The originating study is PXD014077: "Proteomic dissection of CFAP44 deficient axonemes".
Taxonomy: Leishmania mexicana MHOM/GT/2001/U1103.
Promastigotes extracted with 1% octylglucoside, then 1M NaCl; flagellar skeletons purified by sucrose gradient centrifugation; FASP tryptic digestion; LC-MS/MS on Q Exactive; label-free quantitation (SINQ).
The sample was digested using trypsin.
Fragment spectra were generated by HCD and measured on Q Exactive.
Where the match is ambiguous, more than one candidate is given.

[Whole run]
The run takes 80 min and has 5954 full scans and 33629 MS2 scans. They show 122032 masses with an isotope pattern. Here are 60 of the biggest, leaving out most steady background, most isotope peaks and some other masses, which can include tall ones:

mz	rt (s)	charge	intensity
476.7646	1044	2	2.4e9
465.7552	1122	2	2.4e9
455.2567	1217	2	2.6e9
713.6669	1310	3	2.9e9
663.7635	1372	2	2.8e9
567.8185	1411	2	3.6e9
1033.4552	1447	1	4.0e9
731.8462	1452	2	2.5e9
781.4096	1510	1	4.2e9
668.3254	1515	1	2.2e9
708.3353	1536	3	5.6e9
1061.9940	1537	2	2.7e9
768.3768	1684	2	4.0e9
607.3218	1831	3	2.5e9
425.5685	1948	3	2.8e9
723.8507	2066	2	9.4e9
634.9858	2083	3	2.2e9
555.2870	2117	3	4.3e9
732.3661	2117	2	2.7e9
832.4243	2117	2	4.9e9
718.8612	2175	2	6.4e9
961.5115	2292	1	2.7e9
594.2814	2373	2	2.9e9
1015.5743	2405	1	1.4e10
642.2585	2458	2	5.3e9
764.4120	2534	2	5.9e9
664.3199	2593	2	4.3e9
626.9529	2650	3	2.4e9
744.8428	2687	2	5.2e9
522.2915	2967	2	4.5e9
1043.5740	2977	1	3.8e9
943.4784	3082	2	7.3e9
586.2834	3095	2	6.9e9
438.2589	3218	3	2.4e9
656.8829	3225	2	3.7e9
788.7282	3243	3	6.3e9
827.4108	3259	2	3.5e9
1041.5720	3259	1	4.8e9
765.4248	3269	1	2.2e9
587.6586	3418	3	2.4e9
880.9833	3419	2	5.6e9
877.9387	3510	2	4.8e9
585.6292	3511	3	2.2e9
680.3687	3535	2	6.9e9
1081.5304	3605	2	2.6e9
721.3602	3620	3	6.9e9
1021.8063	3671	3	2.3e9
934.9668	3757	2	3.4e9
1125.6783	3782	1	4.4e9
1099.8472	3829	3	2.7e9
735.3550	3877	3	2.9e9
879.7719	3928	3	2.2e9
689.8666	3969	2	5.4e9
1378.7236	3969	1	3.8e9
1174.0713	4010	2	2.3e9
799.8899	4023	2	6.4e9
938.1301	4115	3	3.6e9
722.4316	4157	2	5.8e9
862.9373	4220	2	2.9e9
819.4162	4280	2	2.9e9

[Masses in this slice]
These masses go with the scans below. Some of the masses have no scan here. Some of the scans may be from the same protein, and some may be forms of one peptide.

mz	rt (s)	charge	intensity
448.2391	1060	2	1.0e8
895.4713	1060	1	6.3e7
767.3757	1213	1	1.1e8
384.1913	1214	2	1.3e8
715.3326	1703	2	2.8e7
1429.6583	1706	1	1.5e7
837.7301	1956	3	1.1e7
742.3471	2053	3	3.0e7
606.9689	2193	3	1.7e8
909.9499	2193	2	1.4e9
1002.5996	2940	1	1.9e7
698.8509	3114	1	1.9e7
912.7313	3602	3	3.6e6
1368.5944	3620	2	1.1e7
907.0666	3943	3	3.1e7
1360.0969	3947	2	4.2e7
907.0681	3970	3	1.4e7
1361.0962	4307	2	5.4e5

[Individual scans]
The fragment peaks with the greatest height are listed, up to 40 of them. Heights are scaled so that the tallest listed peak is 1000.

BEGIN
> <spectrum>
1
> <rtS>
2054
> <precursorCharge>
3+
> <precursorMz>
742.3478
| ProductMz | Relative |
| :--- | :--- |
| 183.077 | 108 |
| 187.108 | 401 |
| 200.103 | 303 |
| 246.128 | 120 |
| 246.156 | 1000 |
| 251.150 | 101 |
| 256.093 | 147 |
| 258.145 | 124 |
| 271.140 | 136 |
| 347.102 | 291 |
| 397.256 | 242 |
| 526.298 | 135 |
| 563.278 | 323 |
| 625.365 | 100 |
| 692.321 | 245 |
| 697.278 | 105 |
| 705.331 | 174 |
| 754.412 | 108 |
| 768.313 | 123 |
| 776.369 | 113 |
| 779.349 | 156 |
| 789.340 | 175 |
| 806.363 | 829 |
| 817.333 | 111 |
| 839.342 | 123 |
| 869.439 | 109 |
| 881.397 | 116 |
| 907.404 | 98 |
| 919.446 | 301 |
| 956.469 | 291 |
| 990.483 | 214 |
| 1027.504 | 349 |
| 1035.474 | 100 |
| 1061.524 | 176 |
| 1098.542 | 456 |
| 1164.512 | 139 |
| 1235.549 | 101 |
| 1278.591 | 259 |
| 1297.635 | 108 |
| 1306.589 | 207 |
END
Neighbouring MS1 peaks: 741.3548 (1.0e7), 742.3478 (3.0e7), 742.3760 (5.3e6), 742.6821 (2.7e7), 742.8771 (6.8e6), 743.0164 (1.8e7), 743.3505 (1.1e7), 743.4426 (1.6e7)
Fragment annotation:
246.16  y2
563.28  y5
692.32  y6
806.36  y7
919.45  y8
990.48  y9
1061.52  y10
347.10  b3
779.35  b6
907.40  b7
1035.47  b8
1164.51  b9
1235.55  b10
1306.59  b11
789.34  y7-17
1278.59  a11
Putative peptide: ADC(cam)LYRQQEAAINETTDAR
Confidence in the match: confident, 99%
From: Uncharacterized protein (LMXM_22_0730, E9AVQ7)
Looks chimeric with: SVAQAASDEVEHIK, 2+, precursor 742.37. Ions: b2 187.11, b3 258.15, y3 397.26, y4 526.30, y5 625.37, y6 754.41, y7 869.44, y8 956.47, y9 1027.50, y10 1098.54, y12 1297.64

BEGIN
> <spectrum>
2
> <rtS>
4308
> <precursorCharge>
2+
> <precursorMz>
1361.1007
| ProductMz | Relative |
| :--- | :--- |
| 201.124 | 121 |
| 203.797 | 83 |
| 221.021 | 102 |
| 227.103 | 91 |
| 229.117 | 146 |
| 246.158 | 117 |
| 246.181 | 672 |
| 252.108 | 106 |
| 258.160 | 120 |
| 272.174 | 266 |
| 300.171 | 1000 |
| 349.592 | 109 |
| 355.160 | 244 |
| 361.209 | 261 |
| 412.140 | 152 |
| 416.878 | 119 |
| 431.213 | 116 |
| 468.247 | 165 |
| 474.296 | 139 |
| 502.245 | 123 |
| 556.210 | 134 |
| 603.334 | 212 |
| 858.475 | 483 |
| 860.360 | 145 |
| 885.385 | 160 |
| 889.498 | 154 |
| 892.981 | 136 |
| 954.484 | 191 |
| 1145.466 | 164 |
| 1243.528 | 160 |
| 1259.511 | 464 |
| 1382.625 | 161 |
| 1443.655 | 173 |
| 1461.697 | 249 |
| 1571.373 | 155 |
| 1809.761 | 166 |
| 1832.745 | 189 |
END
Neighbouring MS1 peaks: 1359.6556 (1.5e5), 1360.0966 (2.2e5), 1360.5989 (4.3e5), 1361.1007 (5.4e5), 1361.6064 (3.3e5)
Fragment annotation:
246.18  y2
361.21  y3
474.30  y4
603.33  y5
1461.70  y12
300.17  b2
431.21  b3
502.25  b4
272.17  a2
201.12  internal VE-28
229.12  internal VE
252.11  internal HN
412.14  internal C(cam)HN
Putative peptide: LWMAESEC(cam)HNPDTMEWVEIDVK at M+2
Confidence in the match: probable, 90%
From: Uncharacterized protein (LMXM_22_0730, E9AVQ7)

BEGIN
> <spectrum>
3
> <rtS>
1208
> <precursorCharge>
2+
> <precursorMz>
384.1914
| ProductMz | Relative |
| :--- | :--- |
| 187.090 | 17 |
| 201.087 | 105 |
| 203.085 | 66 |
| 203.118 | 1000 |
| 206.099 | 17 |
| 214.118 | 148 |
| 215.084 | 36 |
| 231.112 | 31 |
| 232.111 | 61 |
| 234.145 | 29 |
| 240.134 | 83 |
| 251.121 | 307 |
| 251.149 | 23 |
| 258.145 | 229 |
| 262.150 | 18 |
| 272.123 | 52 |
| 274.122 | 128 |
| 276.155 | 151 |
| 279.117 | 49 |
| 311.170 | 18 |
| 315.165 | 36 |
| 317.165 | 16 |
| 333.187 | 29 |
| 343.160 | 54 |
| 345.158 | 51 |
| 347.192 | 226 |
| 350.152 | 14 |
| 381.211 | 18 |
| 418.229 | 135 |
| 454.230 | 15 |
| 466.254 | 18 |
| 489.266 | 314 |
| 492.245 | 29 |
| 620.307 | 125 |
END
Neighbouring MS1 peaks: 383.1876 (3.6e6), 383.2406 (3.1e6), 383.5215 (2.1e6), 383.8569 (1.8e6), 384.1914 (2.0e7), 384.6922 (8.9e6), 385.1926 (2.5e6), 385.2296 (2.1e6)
Fragment annotation:
276.16  y2
347.19  y3
418.23  y4
489.27  y5
620.31  y6
279.12  b2
350.15  b3
258.15  y2-18
251.12  a2
201.09  internal AE
203.09  internal MA
214.12  internal AAA
272.12  internal AAE
274.12  internal MAA
343.16  internal AAAE
345.16  internal MAAA
Putative peptide: FMAAAEK
Confidence in the match: confident, 99%
From: Uncharacterized protein (LMXM_22_0730, E9AVQ7)

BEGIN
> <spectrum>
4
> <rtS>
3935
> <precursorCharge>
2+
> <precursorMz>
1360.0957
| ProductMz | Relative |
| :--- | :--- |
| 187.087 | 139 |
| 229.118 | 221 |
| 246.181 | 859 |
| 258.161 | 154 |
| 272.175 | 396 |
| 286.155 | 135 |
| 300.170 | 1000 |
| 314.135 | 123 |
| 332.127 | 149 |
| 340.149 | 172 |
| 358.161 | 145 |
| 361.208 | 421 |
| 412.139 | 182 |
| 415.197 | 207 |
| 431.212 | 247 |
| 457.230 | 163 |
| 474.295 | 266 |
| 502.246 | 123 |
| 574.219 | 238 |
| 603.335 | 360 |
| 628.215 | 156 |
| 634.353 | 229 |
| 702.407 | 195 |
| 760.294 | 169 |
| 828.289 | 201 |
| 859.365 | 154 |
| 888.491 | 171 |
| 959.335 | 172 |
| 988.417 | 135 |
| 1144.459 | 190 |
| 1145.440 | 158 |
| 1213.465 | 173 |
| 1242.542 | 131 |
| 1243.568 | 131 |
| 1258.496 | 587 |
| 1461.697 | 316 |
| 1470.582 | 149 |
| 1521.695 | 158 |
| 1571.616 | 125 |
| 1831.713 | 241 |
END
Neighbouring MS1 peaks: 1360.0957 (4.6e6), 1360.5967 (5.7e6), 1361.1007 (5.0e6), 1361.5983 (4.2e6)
Fragment annotation:
246.18  y2
361.21  y3
474.30  y4
603.34  y5
702.41  y6
888.49  y7
1461.70  y12
300.17  b2
431.21  b3
502.25  b4
1144.46  b9
1258.50  b10
1470.58  b12
1571.62  b13
1831.71  b15
272.18  a2
229.12  internal VE
258.16  internal WV-28
286.16  internal WV
314.14  internal PDT
332.13  internal MAE
340.15  internal EID-18
358.16  internal EID
412.14  internal C(cam)HN
415.20  internal EWV
457.23  internal VEID
574.22  internal PDTME
760.29  internal PDTMEW
Putative peptide: LWMAESEC(cam)HNPDTMEWVEIDVK
Confidence in the match: confident, 99%
From: Uncharacterized protein (LMXM_22_0730, E9AVQ7)

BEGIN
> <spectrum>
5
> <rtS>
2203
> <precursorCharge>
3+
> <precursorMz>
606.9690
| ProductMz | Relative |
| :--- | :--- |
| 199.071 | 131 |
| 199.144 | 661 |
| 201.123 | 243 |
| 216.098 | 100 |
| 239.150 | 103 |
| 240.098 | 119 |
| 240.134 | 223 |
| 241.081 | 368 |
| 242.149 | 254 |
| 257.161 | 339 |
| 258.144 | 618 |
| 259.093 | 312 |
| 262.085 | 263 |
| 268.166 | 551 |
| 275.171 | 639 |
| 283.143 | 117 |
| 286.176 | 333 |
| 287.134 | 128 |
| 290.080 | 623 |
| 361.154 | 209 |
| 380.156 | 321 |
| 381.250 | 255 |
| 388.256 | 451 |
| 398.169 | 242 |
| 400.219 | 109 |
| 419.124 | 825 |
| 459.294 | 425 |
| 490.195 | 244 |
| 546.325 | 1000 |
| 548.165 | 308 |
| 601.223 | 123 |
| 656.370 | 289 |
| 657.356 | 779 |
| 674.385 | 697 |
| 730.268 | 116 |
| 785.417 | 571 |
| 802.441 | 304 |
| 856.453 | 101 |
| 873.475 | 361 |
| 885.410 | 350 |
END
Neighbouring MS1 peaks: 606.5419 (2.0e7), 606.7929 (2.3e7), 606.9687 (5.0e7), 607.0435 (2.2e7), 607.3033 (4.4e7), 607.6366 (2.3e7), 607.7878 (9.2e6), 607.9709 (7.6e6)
Fragment annotation:
275.17  y2
388.26  y3
459.29  y4
546.33  y5
674.39  y6
802.44  y7
873.48  y8
199.14  b2
286.18  b3
257.16  y2-18
258.14  y2-17
656.37  y6-18
657.36  y6-17
785.42  y7-17
856.45  y8-17
268.17  b3-18
381.25  b4-18
201.12  internal SI
216.10  internal QS
241.08  internal EE-18
242.15  internal LQ
259.09  internal EE
262.09  internal C(cam)E-28
287.13  internal QSA
290.08  internal C(cam)E
361.15  internal SIC(cam)
400.22  internal QSAL
419.12  internal C(cam)EE
490.20  internal SIC(cam)E
548.17  internal C(cam)EEE
Putative peptide: VVSIC(cam)EEEAQQSALQK
Confidence in the match: confident, 99%
From: Uncharacterized protein (LMXM_22_0730, E9AVQ7)

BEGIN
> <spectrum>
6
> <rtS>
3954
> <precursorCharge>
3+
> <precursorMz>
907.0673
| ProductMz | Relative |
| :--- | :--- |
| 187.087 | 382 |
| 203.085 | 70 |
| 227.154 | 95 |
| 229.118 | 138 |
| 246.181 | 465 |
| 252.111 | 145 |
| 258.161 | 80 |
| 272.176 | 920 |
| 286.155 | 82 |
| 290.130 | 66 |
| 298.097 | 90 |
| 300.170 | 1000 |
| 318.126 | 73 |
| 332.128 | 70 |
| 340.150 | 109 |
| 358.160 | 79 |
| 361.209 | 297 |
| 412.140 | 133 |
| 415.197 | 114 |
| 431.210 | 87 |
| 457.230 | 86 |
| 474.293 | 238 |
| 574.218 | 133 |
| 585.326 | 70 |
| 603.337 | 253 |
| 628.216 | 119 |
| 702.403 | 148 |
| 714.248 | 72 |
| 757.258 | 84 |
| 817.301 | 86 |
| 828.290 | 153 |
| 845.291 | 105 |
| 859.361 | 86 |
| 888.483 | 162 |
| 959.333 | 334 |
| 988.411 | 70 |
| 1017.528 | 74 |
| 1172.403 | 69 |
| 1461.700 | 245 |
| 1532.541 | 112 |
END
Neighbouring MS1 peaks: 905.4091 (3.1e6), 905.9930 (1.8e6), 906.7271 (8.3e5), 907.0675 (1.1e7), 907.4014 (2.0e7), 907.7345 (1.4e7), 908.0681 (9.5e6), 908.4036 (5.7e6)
The same neutral mass as scan 4, in a different charge state and at about the same time. Recurring here: that scan's b3, y2, y3, y4, y5, y6, y7 and y12.
Fragment annotation:
246.18  y2
361.21  y3
474.29  y4
603.34  y5
702.40  y6
888.48  y7
1017.53  y8
1461.70  y12
300.17  b2
431.21  b3
585.33  y5-18
272.18  a2
203.09  internal MA
229.12  internal VE
252.11  internal HN
258.16  internal WV-28
286.16  internal WV
290.13  internal WM-28
298.10  internal C(cam)H
318.13  internal WM
332.13  internal MAE
340.15  internal EID-18
358.16  internal EID
412.14  internal C(cam)HN
415.20  internal EWV
457.23  internal VEID
574.22  internal PDTME
Putative peptide: LWMAESEC(cam)HNPDTMEWVEIDVK
Confidence in the match: probable, 90%
From: Uncharacterized protein (LMXM_22_0730, E9AVQ7)

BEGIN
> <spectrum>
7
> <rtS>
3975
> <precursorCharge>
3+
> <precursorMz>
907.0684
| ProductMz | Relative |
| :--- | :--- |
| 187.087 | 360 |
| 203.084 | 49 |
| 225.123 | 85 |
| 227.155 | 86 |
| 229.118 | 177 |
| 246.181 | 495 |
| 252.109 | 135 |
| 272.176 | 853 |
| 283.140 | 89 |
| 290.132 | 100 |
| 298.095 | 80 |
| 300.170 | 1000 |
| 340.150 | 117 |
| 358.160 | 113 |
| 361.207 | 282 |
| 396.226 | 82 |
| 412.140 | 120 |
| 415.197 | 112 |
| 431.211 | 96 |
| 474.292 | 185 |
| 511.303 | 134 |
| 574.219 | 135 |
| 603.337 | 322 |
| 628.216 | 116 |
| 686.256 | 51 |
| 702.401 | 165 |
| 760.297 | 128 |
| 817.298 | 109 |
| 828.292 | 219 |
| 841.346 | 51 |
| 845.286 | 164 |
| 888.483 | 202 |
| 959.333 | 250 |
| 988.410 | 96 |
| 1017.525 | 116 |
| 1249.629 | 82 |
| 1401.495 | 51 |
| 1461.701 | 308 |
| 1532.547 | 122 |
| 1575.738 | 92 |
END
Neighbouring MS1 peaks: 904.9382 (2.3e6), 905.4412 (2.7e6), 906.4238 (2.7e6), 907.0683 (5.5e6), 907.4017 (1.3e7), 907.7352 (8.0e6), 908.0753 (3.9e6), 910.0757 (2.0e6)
Same precursor as scan 6 and at about the same time. Shared peaks include that scan's y2, y3, y4, y5, y6, y7, y8 and y12.
Fragment annotation:
246.18  y2
361.21  y3
474.29  y4
603.34  y5
702.40  y6
888.48  y7
1017.53  y8
1461.70  y12
1575.74  y13
300.17  b2
431.21  b3
272.18  a2
203.08  internal MA
229.12  internal VE
252.11  internal HN
298.10  internal C(cam)H
340.15  internal EID-18
358.16  internal EID
412.14  internal C(cam)HN
415.20  internal EWV
574.22  internal PDTME
760.30  internal PDTMEW
Putative peptide: LWMAESEC(cam)HNPDTMEWVEIDVK
Confidence in the match: confident, 99%
From: Uncharacterized protein (LMXM_22_0730, E9AVQ7)

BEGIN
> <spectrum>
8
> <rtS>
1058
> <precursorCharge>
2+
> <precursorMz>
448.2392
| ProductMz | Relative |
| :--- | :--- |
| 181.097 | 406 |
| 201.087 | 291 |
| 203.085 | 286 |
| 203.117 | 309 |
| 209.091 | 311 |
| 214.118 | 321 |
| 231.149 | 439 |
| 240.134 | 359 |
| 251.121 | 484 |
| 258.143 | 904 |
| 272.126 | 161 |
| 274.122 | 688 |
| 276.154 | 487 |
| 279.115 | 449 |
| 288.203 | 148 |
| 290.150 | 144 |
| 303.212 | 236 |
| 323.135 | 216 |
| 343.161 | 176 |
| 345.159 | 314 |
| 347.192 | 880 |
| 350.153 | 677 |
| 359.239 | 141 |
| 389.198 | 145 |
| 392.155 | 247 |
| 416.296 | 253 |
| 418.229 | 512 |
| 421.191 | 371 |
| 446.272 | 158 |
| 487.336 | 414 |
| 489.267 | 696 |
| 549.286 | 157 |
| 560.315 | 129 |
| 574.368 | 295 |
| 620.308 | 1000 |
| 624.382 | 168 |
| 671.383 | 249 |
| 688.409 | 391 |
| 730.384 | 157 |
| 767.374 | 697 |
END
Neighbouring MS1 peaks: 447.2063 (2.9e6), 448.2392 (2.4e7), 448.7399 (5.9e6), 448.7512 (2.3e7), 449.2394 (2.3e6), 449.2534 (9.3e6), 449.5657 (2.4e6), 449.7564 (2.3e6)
Compared with scan 3, this peptide measures about 128.10 Da heavier. Recurring here: scan 3's y2, y3, y4, y5 and y6.
Fragment annotation:
276.15  y2
347.19  y3
418.23  y4
489.27  y5
620.31  y6
767.37  y7
549.29  b5
258.14  y2-18
389.20  b3-18
214.12  internal AAA
272.13  internal AAE
274.12  internal MAA
343.16  internal AAAE
345.16  internal MAAA
350.15  internal FMA
421.19  internal FMAA
Putative peptide: KFMAAAEK
Confidence in the match: confident, 99%
From: Uncharacterized protein (LMXM_22_0730, E9AVQ7)

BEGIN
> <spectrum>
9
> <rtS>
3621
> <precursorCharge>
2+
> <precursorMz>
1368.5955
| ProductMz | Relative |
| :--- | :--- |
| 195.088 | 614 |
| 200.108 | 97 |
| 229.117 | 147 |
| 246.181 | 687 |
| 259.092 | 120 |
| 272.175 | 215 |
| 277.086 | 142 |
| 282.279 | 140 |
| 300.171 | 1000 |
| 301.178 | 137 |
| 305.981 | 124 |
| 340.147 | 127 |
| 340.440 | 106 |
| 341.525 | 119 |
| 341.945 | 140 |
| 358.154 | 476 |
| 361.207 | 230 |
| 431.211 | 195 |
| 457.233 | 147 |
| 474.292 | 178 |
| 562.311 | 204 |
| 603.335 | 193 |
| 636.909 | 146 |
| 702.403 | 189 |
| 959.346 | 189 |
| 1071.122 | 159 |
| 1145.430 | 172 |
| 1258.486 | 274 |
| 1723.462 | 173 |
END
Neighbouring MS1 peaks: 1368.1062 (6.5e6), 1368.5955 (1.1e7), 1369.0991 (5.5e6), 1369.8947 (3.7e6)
Fragment annotation:
246.18  y2
361.21  y3
474.29  y4
603.34  y5
702.40  y6
300.17  b2
431.21  b3
272.18  a2
229.12  internal VE
277.09  internal M(ox)E
457.23  internal VEID
Putative peptide: LWMAESEC(cam)HNPDTM(ox)EWVEIDVK at M+1
Confidence in the match: probable, 85%
Next best: other [unlikely, 15%]
From: Uncharacterized protein (LMXM_22_0730, E9AVQ7)

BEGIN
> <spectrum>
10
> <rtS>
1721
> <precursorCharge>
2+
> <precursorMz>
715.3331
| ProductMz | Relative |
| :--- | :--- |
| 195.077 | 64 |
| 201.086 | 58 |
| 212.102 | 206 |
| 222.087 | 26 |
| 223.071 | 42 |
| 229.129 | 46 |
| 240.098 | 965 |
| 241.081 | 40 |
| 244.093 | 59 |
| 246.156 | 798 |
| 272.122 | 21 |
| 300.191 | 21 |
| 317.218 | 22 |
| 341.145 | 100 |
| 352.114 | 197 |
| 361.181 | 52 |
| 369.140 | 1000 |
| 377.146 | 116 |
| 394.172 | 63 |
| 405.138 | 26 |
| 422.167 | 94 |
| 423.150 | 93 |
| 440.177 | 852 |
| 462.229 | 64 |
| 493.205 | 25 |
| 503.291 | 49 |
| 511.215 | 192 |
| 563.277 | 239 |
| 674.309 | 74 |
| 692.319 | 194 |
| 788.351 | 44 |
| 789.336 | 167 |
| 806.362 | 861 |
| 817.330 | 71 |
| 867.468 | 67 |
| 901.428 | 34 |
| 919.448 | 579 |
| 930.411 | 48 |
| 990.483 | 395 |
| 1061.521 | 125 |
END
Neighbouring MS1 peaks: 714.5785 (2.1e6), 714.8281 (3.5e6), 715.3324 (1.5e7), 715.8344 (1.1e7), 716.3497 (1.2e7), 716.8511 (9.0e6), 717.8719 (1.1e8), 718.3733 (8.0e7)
Against scan 1, the neutral mass is about 795.37 Da lighter. The peaks in common include that scan's y2, y5, y6, y7, y8, y9 and y10. Shifted by that mass: that scan's b8 to 240.10 (b2 here), b9 to 369.14 (b3 here), b10 to 440.18 (b4 here), b11 to 511.22 (b5 here).
Fragment annotation:
246.16  y2
361.18  y3
462.23  y4
563.28  y5
692.32  y6
806.36  y7
919.45  y8
990.48  y9
1061.52  y10
240.10  b2
369.14  b3
440.18  b4
511.22  b5
229.13  y2-17
674.31  y6-18
788.35  y7-18
789.34  y7-17
901.43  y8-18
222.09  b2-18
223.07  b2-17
352.11  b3-17
422.17  b4-18
423.15  b4-17
493.21  b5-18
212.10  a2
341.15  a3
201.09  internal EA
244.09  internal NE
272.12  internal EAA
Putative peptide: (pyro)-QQEAAINETTDAR
Confidence in the match: confident, 99%
From: Uncharacterized protein (LMXM_22_0730, E9AVQ7)

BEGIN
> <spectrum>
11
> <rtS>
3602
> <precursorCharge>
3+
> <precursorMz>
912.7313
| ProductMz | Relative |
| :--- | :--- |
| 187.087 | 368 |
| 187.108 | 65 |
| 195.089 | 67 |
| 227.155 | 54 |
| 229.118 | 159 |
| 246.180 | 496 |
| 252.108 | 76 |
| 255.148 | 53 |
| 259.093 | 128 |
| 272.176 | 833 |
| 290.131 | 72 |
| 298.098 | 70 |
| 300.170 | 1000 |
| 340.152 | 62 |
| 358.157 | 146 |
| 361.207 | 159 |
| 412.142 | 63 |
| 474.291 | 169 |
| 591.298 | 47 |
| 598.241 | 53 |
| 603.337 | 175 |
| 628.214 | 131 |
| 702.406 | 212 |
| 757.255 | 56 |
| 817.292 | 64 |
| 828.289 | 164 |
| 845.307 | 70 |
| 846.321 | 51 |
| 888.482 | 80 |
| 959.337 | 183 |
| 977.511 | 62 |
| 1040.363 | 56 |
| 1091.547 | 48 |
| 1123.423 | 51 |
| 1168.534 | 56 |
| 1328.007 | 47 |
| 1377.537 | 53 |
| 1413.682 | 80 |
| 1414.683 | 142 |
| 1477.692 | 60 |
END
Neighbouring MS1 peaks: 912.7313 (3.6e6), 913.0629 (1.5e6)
Fragment annotation:
246.18  y2
361.21  y3
474.29  y4
603.34  y5
702.41  y6
888.48  y7
1477.69  y12
300.17  b2
1413.68  y12-64
272.18  a2
229.12  internal VE
252.11  internal HN
298.10  internal C(cam)H
412.14  internal C(cam)HN
1414.68  y12-64 iso1
Putative peptide: LWMAESEC(cam)HNPDTM(ox)EWVEIDVK at M+1
Confidence in the match: likely, 80%
Next best: LWMAESEC(cam)HN(deam)PDTM(ox)EWVEIDVK [unlikely, 5%]; other [unlikely, 15%]
From: Uncharacterized protein (LMXM_22_0730, E9AVQ7)

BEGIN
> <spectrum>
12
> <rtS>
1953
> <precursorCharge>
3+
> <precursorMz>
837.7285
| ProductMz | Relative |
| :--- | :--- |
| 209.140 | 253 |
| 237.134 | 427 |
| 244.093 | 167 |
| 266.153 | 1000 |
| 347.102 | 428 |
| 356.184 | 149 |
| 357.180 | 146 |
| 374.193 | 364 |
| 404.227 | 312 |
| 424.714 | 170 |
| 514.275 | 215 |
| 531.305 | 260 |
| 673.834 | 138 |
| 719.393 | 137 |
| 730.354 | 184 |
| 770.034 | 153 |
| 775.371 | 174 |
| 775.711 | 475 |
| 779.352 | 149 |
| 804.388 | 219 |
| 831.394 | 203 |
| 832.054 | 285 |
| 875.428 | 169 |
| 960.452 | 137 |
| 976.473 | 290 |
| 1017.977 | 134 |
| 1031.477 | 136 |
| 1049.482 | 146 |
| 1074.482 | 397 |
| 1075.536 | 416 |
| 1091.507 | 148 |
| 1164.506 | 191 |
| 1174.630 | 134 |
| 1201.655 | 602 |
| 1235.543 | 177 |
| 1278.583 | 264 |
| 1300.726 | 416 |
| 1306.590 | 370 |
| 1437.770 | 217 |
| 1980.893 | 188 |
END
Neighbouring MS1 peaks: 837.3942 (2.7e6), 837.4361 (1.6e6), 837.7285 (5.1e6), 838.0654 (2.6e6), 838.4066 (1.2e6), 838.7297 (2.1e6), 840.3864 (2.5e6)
Fragment annotation:
531.31  y4
266.15  y4(2+)
374.19  y6(2+)
424.71  y7(2+)
1091.51  y9
673.83  y12(2+)
775.37  y19(3+)
347.10  b3
779.35  b6
1164.51  b9
1235.54  b10
1306.59  b11
514.28  y4-17
730.35  y6-17
960.45  y8-17
1074.48  y9-17
1278.58  a11
831.39  precursor-18(3+)
244.09  internal NE
775.71  y19(3+) iso1
Putative peptide: ADC(cam)LYRQQEAAINETTDARER at M+1
Confidence in the match: probable, 90%
From: Uncharacterized protein (LMXM_22_0730, E9AVQ7)

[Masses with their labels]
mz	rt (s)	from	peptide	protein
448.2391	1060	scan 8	KFMAAAEK	Uncharacterized protein (E9AVQ7)
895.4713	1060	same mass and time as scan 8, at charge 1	KFMAAAEK	Uncharacterized protein (E9AVQ7)
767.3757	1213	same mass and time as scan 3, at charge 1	FMAAAEK	Uncharacterized protein (E9AVQ7)
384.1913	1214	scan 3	FMAAAEK	Uncharacterized protein (E9AVQ7)
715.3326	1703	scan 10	(pyro)-QQEAAINETTDAR	Uncharacterized protein (E9AVQ7)
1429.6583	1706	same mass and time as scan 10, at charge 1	(pyro)-QQEAAINETTDAR	Uncharacterized protein (E9AVQ7)
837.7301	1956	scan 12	ADC(cam)LYRQQEAAINETTDARER at M+1	Uncharacterized protein (E9AVQ7)
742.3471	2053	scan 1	ADC(cam)LYRQQEAAINETTDAR	Uncharacterized protein (E9AVQ7)
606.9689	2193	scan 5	VVSIC(cam)EEEAQQSALQK	Uncharacterized protein (E9AVQ7)
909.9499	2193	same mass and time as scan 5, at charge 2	VVSIC(cam)EEEAQQSALQK	Uncharacterized protein (E9AVQ7)
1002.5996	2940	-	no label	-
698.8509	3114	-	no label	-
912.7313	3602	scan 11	LWMAESEC(cam)HNPDTM(ox)EWVEIDVK at M+1 (uncertain)	Uncharacterized protein (E9AVQ7)
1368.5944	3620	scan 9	LWMAESEC(cam)HNPDTM(ox)EWVEIDVK at M+1	Uncharacterized protein (E9AVQ7)
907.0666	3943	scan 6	LWMAESEC(cam)HNPDTMEWVEIDVK	Uncharacterized protein (E9AVQ7)
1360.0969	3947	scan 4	LWMAESEC(cam)HNPDTMEWVEIDVK	Uncharacterized protein (E9AVQ7)
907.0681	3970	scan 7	LWMAESEC(cam)HNPDTMEWVEIDVK	Uncharacterized protein (E9AVQ7)
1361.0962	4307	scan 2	LWMAESEC(cam)HNPDTMEWVEIDVK at M+2	Uncharacterized protein (E9AVQ7)

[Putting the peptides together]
- Scans 1, 2, 3, 4, 5, 6, 7, 8, 9, 10, 11 and 12: 7 peptides of Uncharacterized protein (LMXM_22_0730, E9AVQ7). These scans cover residues 183-220 and 232-260 of its 416 residues.